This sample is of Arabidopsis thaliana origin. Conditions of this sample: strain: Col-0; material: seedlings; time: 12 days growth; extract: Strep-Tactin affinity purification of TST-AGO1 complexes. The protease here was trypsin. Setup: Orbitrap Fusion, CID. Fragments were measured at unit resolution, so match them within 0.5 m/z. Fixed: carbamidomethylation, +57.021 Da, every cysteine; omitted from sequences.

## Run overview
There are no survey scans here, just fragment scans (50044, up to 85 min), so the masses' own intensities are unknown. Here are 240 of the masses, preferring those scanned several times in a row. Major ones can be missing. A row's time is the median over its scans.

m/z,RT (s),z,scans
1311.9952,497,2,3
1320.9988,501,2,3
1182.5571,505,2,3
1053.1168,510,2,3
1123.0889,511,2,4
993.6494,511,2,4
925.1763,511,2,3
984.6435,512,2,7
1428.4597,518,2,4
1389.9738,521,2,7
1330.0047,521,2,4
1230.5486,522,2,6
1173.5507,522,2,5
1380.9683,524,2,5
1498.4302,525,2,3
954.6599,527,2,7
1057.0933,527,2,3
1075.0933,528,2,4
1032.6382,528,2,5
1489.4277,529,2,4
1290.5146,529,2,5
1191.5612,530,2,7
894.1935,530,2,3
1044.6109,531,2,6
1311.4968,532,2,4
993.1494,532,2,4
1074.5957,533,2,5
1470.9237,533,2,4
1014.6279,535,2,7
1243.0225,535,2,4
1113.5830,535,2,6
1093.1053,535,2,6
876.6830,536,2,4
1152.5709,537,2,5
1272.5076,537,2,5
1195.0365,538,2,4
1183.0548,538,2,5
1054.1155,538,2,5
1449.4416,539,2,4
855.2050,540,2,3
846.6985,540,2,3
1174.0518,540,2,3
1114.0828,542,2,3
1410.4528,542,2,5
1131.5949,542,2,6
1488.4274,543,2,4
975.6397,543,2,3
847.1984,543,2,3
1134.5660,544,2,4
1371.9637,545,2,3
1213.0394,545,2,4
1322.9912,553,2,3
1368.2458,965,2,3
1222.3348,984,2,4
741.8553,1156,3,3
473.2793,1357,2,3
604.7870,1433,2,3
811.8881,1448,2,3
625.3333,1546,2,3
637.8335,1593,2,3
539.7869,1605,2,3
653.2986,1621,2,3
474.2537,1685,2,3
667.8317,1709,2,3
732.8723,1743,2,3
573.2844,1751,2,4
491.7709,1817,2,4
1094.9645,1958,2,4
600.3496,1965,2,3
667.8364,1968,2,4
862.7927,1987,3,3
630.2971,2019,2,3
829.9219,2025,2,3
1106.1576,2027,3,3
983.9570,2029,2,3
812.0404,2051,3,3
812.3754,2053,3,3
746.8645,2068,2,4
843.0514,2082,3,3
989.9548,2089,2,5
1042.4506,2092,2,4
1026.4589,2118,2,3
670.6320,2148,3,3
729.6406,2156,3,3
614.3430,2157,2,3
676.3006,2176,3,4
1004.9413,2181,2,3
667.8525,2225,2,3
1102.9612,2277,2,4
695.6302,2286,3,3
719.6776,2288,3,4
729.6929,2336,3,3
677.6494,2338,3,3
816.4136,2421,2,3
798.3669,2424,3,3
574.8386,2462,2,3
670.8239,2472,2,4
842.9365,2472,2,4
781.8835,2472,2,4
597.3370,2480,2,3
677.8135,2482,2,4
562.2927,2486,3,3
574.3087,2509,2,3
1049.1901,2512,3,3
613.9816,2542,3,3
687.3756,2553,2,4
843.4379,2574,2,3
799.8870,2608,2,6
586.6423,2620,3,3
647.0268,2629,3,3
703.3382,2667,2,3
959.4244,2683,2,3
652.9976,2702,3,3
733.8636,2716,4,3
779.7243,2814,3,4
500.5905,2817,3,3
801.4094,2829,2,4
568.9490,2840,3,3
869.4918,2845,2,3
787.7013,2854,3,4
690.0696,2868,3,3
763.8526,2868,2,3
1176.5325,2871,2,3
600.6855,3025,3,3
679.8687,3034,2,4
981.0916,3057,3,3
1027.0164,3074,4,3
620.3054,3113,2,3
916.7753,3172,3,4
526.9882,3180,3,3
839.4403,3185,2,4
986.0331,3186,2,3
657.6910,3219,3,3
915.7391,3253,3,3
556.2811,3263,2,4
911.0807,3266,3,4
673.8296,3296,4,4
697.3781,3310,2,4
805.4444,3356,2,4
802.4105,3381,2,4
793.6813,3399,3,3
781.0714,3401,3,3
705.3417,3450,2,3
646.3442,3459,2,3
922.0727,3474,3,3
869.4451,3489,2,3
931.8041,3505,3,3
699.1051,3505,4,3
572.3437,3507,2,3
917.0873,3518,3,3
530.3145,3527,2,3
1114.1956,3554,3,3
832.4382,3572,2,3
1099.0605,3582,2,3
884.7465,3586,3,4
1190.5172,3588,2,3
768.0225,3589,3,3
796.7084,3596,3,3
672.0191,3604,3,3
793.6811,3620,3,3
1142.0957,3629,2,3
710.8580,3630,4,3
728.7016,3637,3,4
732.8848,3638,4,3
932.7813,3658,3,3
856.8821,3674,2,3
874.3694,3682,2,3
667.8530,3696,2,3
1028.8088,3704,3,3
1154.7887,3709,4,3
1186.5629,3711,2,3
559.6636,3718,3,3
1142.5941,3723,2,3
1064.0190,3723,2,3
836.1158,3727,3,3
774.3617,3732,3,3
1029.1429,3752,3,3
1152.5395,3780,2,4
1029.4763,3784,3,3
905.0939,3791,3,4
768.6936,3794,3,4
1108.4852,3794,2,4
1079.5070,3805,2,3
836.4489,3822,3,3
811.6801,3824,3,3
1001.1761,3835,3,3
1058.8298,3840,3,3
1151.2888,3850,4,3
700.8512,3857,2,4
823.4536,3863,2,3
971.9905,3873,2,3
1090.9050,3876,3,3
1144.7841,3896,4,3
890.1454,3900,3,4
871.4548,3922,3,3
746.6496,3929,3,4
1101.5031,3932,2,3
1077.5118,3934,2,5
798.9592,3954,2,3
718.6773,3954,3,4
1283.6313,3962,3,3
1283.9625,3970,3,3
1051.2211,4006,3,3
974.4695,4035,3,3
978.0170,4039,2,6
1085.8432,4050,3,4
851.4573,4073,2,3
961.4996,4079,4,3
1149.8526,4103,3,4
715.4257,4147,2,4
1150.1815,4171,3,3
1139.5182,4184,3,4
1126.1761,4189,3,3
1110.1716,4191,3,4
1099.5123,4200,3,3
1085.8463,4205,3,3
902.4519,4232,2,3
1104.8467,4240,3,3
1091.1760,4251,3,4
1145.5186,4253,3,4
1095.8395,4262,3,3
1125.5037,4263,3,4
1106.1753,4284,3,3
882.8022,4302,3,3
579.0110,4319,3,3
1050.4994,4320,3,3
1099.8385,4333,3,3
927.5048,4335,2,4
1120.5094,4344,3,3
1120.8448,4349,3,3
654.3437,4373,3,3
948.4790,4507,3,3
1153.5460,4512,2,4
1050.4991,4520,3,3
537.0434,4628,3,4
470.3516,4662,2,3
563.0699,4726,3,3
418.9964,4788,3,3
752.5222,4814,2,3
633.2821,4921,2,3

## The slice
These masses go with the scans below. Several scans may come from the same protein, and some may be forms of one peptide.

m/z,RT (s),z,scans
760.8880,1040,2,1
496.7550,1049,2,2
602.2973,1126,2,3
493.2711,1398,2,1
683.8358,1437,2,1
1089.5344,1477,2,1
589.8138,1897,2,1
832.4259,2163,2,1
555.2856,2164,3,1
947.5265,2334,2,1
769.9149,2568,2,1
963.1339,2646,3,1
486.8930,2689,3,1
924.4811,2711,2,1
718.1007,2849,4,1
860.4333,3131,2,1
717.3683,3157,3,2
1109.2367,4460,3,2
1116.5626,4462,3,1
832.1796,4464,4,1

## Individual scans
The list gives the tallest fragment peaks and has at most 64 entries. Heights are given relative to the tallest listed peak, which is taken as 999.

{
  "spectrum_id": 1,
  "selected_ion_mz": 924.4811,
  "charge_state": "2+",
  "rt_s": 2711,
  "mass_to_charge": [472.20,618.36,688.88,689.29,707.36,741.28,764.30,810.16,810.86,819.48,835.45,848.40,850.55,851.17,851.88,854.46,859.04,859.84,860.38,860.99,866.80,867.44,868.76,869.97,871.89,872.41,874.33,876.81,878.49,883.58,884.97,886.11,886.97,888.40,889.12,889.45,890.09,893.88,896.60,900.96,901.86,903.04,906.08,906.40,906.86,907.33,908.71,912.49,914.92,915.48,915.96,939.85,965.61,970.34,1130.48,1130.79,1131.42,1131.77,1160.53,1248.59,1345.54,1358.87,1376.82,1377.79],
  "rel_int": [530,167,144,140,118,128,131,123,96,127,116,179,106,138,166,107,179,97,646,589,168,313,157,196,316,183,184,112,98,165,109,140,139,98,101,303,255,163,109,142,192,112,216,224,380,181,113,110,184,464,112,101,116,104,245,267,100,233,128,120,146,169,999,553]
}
Labelled peaks: 618.36 (y5) | 878.49 (y7) | 965.61 (y8) | 1376.82 (y12) | 688.88 (y12 2+) | 860.38 (y15 2+) | 472.20 (b4) | 883.58 (b8) | 970.34 (b9) | 1345.54 (b12) | 915.48 (parent-H2O 2+) | 1377.79 (y12 13C)
Top candidate: KLDDPENASFLDSIRK
Est. probability: 0.90
From: Plant UBX domain-containing protein 3 (PUX3, Q9SUG6)

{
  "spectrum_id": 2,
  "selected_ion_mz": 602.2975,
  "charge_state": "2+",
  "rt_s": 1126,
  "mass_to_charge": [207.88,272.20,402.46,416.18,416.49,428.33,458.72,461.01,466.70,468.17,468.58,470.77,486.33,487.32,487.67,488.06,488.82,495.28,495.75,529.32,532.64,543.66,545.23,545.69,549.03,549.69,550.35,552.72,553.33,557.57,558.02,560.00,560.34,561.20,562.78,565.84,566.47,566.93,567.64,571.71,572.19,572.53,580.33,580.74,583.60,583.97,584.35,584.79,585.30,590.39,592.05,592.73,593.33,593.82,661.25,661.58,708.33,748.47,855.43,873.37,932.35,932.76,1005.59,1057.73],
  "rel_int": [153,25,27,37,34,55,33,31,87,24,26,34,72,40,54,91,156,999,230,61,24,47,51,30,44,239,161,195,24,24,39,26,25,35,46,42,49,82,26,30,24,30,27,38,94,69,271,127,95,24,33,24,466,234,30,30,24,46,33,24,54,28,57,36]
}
Labelled peaks: 590.39 (y5) | 661.25 (y6) | 748.47 (y7) | 932.35 (y9) | 466.70 (y9 2+) | 495.28 (y10 2+) | 552.72 (y11 2+) | 272.20 (b3) | 428.33 (a5) | 593.33 (parent-H2O 2+)
Top candidate: VDGPSSAEGKEK
Est. probability: 0.99
From: Biotin carboxyl carrier protein of acetyl-CoA carboxylase 1, chloroplastic (BCCP1, Q42533)

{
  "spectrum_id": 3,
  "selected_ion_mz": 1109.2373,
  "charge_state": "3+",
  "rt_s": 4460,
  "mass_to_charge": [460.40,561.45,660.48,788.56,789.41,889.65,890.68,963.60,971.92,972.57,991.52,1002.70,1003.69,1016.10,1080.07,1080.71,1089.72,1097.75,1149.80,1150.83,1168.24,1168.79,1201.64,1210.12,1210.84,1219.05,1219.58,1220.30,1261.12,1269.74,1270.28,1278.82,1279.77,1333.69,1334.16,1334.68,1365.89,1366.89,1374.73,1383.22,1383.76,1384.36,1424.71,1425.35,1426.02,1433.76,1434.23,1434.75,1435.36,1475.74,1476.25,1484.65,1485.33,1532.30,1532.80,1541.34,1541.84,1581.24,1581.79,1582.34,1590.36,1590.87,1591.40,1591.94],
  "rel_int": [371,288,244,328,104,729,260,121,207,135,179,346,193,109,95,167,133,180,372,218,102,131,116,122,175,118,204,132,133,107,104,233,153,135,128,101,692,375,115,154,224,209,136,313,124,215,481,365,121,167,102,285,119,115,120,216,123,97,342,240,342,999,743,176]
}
Labelled peaks: 460.40 (y4) | 561.45 (y5) | 660.48 (y6) | 788.56 (y7) | 889.65 (y8) | 1002.70 (y9) | 1149.80 (y10) | 1278.82 (y11) | 1365.89 (y12) | 1168.24 (y21 2+) | 991.52 (b10) | 1219.05 (b23 2+) | 1269.74 (b24 2+) | 1333.69 (b25 2+) | 1383.22 (b26 2+) | 1590.36 (b30 2+) | 1080.07 (b21-H2O 2+) | 1210.12 (b23-H2O 2+) | 789.41 (y7 13C) | 890.68 (y8 13C) | 1003.69 (y9 13C) | 1150.83 (y10 13C) | 1279.77 (y11 13C) | 1366.89 (y12 13C)
Top candidate: NSLKESSASSPELATEESISEFLTQVTTLVK
Est. probability: 0.90
From: Biotin carboxyl carrier protein of acetyl-CoA carboxylase 1, chloroplastic (BCCP1, Q42533)

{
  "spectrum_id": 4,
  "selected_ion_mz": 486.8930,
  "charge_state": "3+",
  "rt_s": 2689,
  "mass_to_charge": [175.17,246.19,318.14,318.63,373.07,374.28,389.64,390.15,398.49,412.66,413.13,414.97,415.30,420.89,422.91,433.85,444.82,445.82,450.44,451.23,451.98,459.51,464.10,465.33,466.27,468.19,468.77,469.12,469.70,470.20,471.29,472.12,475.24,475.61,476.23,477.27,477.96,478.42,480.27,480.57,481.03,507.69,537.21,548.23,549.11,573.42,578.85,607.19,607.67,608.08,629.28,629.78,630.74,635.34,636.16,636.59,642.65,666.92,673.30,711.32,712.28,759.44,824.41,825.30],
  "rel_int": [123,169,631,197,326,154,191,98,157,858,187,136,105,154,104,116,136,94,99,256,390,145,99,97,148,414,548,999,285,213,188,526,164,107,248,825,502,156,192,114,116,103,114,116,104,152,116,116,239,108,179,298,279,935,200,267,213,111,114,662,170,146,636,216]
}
Labelled peaks: 175.17 (y1) | 246.19 (y2) | 635.34 (y5) | 318.14 (y5 2+) | 711.32 (b6) | 824.41 (b7) | 412.66 (b7 2+) | 477.27 (b8-H2O 2+) | 636.16 (y5 13C) | 712.28 (b6 13C) | 825.30 (b7 13C)
Top candidate: HDDVDEIFNQAR
Est. probability: 0.90
From: Plant UBX domain-containing protein 3 (PUX3, Q9SUG6)

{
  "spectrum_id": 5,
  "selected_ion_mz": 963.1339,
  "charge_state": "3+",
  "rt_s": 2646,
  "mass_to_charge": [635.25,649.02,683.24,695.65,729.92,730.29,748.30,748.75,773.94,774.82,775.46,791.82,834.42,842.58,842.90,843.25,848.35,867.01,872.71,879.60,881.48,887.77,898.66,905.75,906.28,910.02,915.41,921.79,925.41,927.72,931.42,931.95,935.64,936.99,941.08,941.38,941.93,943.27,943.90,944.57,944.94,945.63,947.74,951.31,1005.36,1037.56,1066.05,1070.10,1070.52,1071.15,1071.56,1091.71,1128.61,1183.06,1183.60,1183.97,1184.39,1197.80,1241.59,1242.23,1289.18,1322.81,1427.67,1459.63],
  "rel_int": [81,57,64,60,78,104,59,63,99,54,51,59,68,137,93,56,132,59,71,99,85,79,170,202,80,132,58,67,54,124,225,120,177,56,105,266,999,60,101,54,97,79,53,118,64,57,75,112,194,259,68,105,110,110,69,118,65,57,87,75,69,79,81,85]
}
Labelled peaks: 635.25 (y5) | 748.30 (y6) | 1091.71 (y9) | 729.92 (y12 2+) | 842.58 (y14 2+) | 1070.52 (y18 2+) | 1241.59 (y21 2+) | 945.63 (b9) | 1427.67 (b13) | 947.74 (b17 2+) | 773.94 (b14-H2O 2+)
Top candidate: SGM[+15.9949]LVQDPTKEPKHDDVDEIFNQAR via the M+2 peak
Est. probability: 0.65
From: Plant UBX domain-containing protein 3 (PUX3, Q9SUG6), if the peptide is right

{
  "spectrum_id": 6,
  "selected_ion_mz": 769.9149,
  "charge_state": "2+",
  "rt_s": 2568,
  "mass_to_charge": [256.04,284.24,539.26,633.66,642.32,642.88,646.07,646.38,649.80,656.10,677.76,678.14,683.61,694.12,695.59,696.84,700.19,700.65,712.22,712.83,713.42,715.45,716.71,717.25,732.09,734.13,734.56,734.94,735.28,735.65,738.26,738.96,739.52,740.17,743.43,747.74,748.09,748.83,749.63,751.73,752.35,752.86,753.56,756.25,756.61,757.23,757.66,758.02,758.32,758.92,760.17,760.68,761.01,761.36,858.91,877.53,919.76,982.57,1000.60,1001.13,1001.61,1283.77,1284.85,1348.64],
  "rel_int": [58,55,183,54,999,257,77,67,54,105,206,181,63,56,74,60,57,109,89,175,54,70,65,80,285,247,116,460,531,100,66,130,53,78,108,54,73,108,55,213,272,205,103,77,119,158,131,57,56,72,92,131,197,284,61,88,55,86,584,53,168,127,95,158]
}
Labelled peaks: 1000.60 (y9) | 1283.77 (y12) | 642.32 (y12 2+) | 677.76 (y13 2+) | 256.04 (b3) | 539.26 (b6) | 982.57 (y9-H2O) | 715.45 (b8-H2O) | 761.01 (parent-H2O 2+) | 1284.85 (y12 13C)
Top candidate: SPAPGEPPFIKVGDK
Est. probability: 0.90
From: Biotin carboxyl carrier protein of acetyl-CoA carboxylase 1, chloroplastic (BCCP1, Q42533)

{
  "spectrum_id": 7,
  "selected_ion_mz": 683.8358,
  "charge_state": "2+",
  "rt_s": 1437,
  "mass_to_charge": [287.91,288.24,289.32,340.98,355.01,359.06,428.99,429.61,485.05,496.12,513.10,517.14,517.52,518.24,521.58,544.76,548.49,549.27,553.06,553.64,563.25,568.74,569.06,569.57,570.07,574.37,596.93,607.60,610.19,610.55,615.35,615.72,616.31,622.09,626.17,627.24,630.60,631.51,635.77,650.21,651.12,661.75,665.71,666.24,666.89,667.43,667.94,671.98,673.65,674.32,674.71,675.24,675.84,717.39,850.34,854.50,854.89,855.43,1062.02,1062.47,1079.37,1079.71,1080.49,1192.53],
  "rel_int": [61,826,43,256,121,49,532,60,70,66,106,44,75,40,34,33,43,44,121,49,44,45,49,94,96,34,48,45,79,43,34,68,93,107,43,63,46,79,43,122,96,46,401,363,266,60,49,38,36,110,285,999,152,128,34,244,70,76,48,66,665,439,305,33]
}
Labelled peaks: 288.24 (y2) | 517.14 (y4) | 616.31 (y5) | 717.39 (y6) | 854.50 (y7) | 513.10 (b4) | 650.21 (b5) | 850.34 (b7) | 1079.37 (b9) | 1192.53 (b10) | 1062.47 (b9-NH3) | 675.24 (parent-H2O 2+)
Top candidate: FNNHHTVNDIR
Est. probability: 0.99
From: Plant UBX domain-containing protein 3 (PUX3, Q9SUG6)

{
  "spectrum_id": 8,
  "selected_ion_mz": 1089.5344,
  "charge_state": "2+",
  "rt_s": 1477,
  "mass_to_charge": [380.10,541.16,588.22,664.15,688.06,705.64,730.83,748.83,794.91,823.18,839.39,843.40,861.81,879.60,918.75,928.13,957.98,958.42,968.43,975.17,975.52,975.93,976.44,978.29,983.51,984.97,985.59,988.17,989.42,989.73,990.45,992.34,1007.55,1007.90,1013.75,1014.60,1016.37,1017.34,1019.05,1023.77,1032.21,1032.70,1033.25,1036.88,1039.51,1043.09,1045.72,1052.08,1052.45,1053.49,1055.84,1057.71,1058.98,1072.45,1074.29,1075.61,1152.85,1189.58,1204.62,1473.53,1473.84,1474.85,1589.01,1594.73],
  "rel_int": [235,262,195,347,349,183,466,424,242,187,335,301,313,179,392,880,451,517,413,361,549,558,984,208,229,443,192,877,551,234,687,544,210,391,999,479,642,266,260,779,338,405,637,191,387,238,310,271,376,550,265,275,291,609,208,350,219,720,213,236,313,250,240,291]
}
Labelled peaks: 989.73 (y10) | 1473.84 (y15) | 975.52 (b11) | 1189.58 (b13) | 794.91 (y16 2+ or b18 2+) | 1589.01 (y16 or b18) | 1474.85 (y15 13C)
Top candidate: VSTGASSN[+0.9840]AAKVDGPSSAEGKEK
Est. probability: 0.45
From: Biotin carboxyl carrier protein of acetyl-CoA carboxylase 1, chloroplastic (BCCP1, Q42533), if the peptide is right

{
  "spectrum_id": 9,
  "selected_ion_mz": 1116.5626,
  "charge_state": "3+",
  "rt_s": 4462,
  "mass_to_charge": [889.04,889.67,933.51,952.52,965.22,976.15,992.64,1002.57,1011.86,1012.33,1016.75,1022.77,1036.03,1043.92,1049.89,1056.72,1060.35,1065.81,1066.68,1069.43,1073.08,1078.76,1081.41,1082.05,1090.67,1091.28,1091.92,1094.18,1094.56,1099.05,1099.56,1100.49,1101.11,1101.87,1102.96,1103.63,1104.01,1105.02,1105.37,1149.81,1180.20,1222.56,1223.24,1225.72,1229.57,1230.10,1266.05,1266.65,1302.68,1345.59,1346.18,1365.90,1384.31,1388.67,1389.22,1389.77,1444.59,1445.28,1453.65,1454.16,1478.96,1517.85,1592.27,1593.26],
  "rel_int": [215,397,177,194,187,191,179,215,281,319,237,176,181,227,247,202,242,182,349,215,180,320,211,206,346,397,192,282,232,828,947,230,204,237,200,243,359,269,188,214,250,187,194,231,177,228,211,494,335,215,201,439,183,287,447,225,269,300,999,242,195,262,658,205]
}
Labelled peaks: 889.67 (y8) | 1002.57 (y9) | 1149.81 (y10) | 1365.90 (y12) | 1478.96 (y13) | 1222.56 (y22 2+) | 1266.05 (y23 2+) | 1388.67 (y26 2+) | 1453.65 (y27 2+) | 1078.76 (y30 3+) | 1230.10 (b23 2+)
Top candidate: NSLKESSASSPELATEESISEFLTQVTTLVK with a sodium ion in place of a proton (+21.982 Da); the site is not settled
Est. probability: 0.40
From: Biotin carboxyl carrier protein of acetyl-CoA carboxylase 1, chloroplastic (BCCP1, Q42533), if the peptide is right

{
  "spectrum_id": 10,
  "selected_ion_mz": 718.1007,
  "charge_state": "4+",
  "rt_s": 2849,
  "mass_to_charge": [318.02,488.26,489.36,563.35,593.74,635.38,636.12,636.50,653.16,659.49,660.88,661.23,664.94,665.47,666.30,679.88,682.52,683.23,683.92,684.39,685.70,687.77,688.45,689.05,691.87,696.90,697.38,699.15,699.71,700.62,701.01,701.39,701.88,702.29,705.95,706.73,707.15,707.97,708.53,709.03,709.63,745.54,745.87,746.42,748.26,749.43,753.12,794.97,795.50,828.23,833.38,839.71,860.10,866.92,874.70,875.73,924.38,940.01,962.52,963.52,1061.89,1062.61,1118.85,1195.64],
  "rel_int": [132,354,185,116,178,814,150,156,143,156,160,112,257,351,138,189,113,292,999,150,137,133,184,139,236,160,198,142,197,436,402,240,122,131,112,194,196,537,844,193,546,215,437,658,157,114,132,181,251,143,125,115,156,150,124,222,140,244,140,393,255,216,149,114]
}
Labelled peaks: 635.38 (y5) | 748.26 (y6) | 706.73 (b13 2+) | 745.87 (b20 3+) | 488.26 (y4 or b5) | 593.74 (b11 2+ or b16 3+) | 707.97 (b19 3+ or y18-H2O 3+) | 794.97 (y20 3+ or b21 3+)
Top candidate: SGMLVQDPTKEPKHDDVDEIFNQAR
Est. probability: 0.90
From: Plant UBX domain-containing protein 3 (PUX3, Q9SUG6)

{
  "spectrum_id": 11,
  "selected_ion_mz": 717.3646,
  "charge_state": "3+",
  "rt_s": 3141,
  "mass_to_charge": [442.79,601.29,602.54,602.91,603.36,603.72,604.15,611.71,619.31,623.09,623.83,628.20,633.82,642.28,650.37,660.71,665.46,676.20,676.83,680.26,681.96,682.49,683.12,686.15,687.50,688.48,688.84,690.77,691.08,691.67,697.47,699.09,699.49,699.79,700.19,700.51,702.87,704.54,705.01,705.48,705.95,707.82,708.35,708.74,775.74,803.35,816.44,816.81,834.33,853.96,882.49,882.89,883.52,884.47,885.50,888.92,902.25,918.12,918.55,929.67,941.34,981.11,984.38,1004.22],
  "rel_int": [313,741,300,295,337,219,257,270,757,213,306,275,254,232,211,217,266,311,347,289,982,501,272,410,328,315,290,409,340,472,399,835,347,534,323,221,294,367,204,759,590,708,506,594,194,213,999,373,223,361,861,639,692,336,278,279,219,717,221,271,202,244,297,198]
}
Labelled peaks: 601.29 (y5) | 803.35 (y14 2+) | 853.96 (y15 2+) | 882.49 (y16 2+) | 918.12 (y17 2+) | 633.82 (b12 2+) | 682.49 (b13 2+) | 775.74 (b15 2+)
Top candidate: SPMAGTFYRSPAPGEPPFIK
Est. probability: 0.90
From: Biotin carboxyl carrier protein of acetyl-CoA carboxylase 1, chloroplastic (BCCP1, Q42533)

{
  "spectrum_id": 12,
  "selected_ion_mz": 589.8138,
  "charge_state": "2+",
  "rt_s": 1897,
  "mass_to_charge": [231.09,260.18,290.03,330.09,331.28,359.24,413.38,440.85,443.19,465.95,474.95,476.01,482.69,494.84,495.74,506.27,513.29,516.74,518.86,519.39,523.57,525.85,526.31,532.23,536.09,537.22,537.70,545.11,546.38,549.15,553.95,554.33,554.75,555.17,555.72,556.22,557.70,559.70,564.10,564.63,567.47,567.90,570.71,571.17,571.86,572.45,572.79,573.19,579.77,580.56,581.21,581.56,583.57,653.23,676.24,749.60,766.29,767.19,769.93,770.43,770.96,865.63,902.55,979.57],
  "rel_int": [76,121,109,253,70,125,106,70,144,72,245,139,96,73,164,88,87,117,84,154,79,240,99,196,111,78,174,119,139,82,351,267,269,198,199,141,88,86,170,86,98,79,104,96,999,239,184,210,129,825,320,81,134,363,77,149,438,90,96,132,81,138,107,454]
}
Labelled peaks: 290.03 (y2) | 506.27 (y4) | 653.23 (y5) | 766.29 (y6) | 979.57 (y8) | 554.33 (y9 2+) | 413.38 (b4) | 526.31 (b5) | 580.56 (parent-H2O 2+) | 767.19 (y6 13C)
Top candidate: AKNVIFSEDR
Est. probability: 0.99
From: Magnesium-chelatase subunit ChlD, chloroplastic (CHLD, Q9SJE1)

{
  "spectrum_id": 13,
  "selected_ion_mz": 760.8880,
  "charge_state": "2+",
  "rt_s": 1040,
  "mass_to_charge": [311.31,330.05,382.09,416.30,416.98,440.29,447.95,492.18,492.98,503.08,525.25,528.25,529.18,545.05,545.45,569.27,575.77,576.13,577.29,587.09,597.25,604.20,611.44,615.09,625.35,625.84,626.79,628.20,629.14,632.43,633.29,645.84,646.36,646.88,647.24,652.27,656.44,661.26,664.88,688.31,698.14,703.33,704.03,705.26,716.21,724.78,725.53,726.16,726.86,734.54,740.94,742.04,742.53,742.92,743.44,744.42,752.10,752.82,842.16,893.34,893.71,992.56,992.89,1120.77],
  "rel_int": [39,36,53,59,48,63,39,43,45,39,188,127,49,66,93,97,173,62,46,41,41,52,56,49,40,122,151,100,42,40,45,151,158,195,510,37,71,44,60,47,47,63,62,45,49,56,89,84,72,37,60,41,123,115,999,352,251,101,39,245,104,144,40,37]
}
Labelled peaks: 893.34 (y10) | 992.56 (y11) | 725.53 (y15 2+) | 628.20 (b6) | 688.31 (y8-NH3) | 611.44 (b6-NH3) | 752.10 (parent-H2O 2+) | 629.14 (b6 13C)
Top candidate: AQSNKVSTGASSNAAK
Est. probability: 0.90
From: Biotin carboxyl carrier protein of acetyl-CoA carboxylase 1, chloroplastic (BCCP1, Q42533)

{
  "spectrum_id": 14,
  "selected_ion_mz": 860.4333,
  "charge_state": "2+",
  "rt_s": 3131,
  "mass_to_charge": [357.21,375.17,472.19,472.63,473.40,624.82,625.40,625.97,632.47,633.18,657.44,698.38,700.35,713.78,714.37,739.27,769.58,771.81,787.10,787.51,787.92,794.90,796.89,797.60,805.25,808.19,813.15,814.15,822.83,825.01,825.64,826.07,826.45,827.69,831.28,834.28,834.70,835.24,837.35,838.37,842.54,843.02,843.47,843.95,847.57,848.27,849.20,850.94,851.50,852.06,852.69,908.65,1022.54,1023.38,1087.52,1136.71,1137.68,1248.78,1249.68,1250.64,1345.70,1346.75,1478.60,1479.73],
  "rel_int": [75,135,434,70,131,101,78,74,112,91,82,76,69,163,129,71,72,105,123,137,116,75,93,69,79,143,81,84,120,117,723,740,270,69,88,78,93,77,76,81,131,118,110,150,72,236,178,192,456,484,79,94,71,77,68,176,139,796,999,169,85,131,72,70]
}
Against scan 1, this peptide measures about 128.10 Da lighter. Shared peaks include that scan's b4. Shifted by that mass, divided by the ion's charge: scan 1's y8 to 837.35 (y7 here), y12 to 1248.78 (y11 here), y12 2+ to 624.82 (y11 2+ here).
Labelled peaks: 375.17 (y3) | 837.35 (y7) | 908.65 (y8) | 1022.54 (y9) | 1248.78 (y11) | 624.82 (y11 2+) | 1478.60 (y13) | 472.19 (b4) | 698.38 (b6) | 787.51 (y14-H2O 2+) | 1345.70 (b12 or y12-H2O) | 851.50 (parent-H2O 2+) | 1479.73 (y13 13C)
Top candidate: KLDDPENASFLDSIR
Est. probability: 0.99
From: Plant UBX domain-containing protein 3 (PUX3, Q9SUG6)

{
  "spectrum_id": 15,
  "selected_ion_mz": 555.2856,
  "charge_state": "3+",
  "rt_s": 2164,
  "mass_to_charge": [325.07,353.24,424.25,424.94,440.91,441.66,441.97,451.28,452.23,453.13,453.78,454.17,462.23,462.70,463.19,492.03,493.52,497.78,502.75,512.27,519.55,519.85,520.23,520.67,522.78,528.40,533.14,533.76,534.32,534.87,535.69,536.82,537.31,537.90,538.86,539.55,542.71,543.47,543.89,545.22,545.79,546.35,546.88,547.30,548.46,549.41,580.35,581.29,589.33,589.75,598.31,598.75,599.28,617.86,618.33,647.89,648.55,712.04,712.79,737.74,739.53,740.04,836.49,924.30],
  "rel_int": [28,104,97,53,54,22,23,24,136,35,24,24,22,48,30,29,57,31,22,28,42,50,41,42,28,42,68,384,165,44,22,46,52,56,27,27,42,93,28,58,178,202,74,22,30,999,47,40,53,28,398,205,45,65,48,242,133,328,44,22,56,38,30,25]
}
Labelled peaks: 598.75 (y11 2+) | 647.89 (y12 2+) | 712.04 (y14 2+) | 353.24 (b4-NH3) | 533.76 (y10 2+ or y5) | 549.41 (parent-H2O 3+)
Top candidate: QLGAVEGPLEHPSSSR
Est. probability: 0.90
From: Plant UBX domain-containing protein 3 (PUX3, Q9SUG6)

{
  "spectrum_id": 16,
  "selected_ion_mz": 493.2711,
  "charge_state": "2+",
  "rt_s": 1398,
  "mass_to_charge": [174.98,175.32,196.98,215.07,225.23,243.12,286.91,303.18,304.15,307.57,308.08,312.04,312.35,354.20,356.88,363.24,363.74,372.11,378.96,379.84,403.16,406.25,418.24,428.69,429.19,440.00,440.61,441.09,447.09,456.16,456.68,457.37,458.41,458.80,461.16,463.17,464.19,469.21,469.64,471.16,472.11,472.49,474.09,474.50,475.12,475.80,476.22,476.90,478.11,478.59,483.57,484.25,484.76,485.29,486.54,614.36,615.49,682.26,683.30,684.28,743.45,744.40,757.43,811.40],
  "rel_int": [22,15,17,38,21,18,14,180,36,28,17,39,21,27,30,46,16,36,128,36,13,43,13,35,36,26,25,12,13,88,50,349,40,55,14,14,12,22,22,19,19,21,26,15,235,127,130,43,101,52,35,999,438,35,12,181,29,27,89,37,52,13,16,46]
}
Labelled peaks: 174.98 (y1) | 303.18 (y2) | 418.24 (y3) | 614.36 (y5) | 743.45 (y6) | 428.69 (y7 2+) | 372.11 (b3) | 469.21 (b4) | 683.30 (b6) | 811.40 (b7) | 225.23 (b2-H2O) | 354.20 (b3-H2O) | 215.07 (a2) | 484.25 (parent-H2O 2+) | 615.49 (y5 13C) | 684.28 (b6 13C) | 744.40 (y6 13C)
Top candidate: ELEPVDKR
Est. probability: 0.99
From: Plant UBX domain-containing protein 3 (PUX3, Q9SUG6)

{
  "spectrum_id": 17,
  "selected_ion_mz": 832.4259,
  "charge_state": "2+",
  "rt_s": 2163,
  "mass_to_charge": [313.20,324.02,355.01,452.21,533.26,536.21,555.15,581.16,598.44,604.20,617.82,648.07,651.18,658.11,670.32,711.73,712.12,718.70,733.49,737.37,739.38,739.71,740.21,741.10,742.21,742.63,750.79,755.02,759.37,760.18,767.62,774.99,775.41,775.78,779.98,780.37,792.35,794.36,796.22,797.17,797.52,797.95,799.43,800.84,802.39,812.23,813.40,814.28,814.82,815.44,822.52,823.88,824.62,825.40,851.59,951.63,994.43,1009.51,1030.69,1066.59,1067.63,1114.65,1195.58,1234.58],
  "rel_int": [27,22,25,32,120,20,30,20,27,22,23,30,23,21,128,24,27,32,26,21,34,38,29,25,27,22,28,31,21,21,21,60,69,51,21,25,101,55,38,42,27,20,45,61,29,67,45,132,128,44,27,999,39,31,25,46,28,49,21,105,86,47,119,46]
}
Labelled peaks: 533.26 (y5) | 670.32 (y6) | 799.43 (y7) | 1009.51 (y9) | 1066.59 (y10) | 1195.58 (y11) | 994.43 (b10) | 452.21 (b5-NH3) | 1114.65 (b11-NH3) | 823.88 (parent-H2O 2+) | 1067.63 (y10 13C)
Top candidate: QLGAVEGPLEHPSSSR
Est. probability: 0.99
From: Plant UBX domain-containing protein 3 (PUX3, Q9SUG6)

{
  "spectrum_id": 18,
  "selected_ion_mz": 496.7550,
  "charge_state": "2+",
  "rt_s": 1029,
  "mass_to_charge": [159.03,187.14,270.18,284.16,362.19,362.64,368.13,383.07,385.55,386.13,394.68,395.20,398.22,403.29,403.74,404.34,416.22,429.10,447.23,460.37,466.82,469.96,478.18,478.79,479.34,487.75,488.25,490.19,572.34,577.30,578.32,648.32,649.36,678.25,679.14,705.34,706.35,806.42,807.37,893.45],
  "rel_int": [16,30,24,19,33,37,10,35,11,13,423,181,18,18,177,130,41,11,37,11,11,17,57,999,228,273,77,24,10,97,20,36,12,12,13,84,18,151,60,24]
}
Labelled peaks: 490.19 (y5) | 577.30 (y6) | 648.32 (y7) | 705.34 (y8) | 806.42 (y9) | 403.74 (y9 2+) | 893.45 (y10) | 447.23 (y10 2+) | 187.14 (b2) | 416.22 (b5) | 394.68 (y9-H2O 2+) | 270.18 (b3-H2O) | 398.22 (b5-H2O) | 487.75 (parent-H2O 2+) | 578.32 (y6 13C) | 649.36 (y7 13C) | 706.35 (y8 13C) | 807.37 (y9 13C)
Top candidate: VSTGASSNAAK
Est. probability: 0.99
From: Biotin carboxyl carrier protein of acetyl-CoA carboxylase 1, chloroplastic (BCCP1, Q42533)

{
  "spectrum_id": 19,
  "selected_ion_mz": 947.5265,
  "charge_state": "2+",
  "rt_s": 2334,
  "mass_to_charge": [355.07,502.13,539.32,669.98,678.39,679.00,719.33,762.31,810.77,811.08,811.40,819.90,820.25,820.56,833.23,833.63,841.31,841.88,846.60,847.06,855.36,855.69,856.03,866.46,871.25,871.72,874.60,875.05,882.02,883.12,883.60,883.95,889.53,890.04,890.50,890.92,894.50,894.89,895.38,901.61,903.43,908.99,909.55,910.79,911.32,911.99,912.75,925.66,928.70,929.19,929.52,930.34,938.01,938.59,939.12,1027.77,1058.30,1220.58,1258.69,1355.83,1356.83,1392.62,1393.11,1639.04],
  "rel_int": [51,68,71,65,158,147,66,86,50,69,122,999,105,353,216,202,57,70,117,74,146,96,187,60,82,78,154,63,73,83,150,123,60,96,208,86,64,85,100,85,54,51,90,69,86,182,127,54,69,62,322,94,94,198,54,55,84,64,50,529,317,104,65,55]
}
Compared with scan 6, this peptide measures about 355.22 Da heavier. The peaks in common include that scan's b6. Shifted by that mass, divided by the ion's charge: scan 6's y9 to 1355.83 (y12 here), y12 to 1639.04 (y15 here), y12 2+ to 819.90 (y15 2+ here), y13 2+ to 855.36 (y16 2+ here).
Labelled peaks: 502.13 (y4) | 901.61 (y8) | 1258.69 (y11) | 1355.83 (y12) | 678.39 (y12 2+) | 1639.04 (y15) | 819.90 (y15 2+) | 855.36 (y16 2+) | 539.32 (b6) | 1220.58 (b12) | 1392.62 (b14) | 874.60 (b17 2+) | 883.60 (y8-H2O) | 846.60 (y16-H2O 2+) | 938.59 (parent-H2O 2+) | 1356.83 (y12 13C)
Top candidate: SPAPGEPPFIKVGDKVQK
Est. probability: 0.99
From: Biotin carboxyl carrier protein of acetyl-CoA carboxylase 1, chloroplastic (BCCP1, Q42533)

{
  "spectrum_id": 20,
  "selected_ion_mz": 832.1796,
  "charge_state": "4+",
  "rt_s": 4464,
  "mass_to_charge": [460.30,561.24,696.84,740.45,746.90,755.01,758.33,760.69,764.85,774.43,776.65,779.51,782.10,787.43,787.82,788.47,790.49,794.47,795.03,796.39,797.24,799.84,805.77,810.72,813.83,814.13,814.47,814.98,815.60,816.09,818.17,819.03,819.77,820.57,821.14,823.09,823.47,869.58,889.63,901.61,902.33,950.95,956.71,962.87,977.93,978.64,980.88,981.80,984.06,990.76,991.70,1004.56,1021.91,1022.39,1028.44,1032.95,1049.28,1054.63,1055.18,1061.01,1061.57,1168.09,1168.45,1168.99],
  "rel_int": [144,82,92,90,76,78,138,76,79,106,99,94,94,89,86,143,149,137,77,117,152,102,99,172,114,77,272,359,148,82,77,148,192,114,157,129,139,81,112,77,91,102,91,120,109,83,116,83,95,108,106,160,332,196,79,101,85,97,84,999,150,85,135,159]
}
Same neutral mass as scan 3, at another charge and at about the same time. Recurring here: scan 3's y4, y5, y7, y8 and y21 2+.
Labelled peaks: 460.30 (y4) | 561.24 (y5) | 788.47 (y7) | 889.63 (y8) | 1055.18 (y19 2+) | 1168.45 (y21 2+) | 980.88 (b19 2+)
Top candidate: NSLKESSASSPELATEESISEFLTQVTTLVK
Est. probability: 0.90
From: Biotin carboxyl carrier protein of acetyl-CoA carboxylase 1, chloroplastic (BCCP1, Q42533)

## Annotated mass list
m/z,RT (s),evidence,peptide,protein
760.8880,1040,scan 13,AQSNKVSTGASSNAAK,BCCP1
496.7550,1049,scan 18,VSTGASSNAAK,BCCP1
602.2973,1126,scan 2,VDGPSSAEGKEK,BCCP1
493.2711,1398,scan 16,ELEPVDKR,PUX3
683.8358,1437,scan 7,FNNHHTVNDIR,PUX3
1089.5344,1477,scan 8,VSTGASSN[+0.9840]AAKVDGPSSAEGKEK (only a guess),"BCCP1, if the peptide is right"
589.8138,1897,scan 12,AKNVIFSEDR,CHLD
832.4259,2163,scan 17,QLGAVEGPLEHPSSSR,PUX3
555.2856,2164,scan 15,QLGAVEGPLEHPSSSR,PUX3
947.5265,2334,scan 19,SPAPGEPPFIKVGDKVQK,BCCP1
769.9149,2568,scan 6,SPAPGEPPFIKVGDK,BCCP1
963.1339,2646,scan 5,SGM[+15.9949]LVQDPTKEPKHDDVDEIFNQAR via the M+2 peak (uncertain),"PUX3, if the peptide is right"
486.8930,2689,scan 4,HDDVDEIFNQAR,PUX3
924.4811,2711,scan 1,KLDDPENASFLDSIRK,PUX3
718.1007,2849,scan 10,SGMLVQDPTKEPKHDDVDEIFNQAR,PUX3
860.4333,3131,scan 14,KLDDPENASFLDSIR,PUX3
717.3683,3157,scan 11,SPMAGTFYRSPAPGEPPFIK,BCCP1
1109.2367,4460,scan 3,NSLKESSASSPELATEESISEFLTQVTTLVK,BCCP1
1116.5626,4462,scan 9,NSLKESSASSPELATEESISEFLTQVTTLVK with a sodium ion in place of a proton (+21.982 Da) (unlocalised) (only a guess),"BCCP1, if the peptide is right"
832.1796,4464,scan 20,NSLKESSASSPELATEESISEFLTQVTTLVK,BCCP1

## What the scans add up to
- Scans 1, 4, 7, 10, 14, 15, 16 and 17: 7 peptides of Plant UBX domain-containing protein 3 (PUX3, Q9SUG6). These scans cover residues 50-90, 134-149, 155-162 and 245-255 of its 302 residues. Scan 5 may belong here too.
- Scans 2, 3, 6, 11, 13, 18, 19 and 20: 7 peptides of Biotin carboxyl carrier protein of acetyl-CoA carboxylase 1, chloroplastic (BCCP1, Q42533). These scans cover residues 62-120 and 208-234 of its 280 residues. Scans 8 and 9 may belong here too.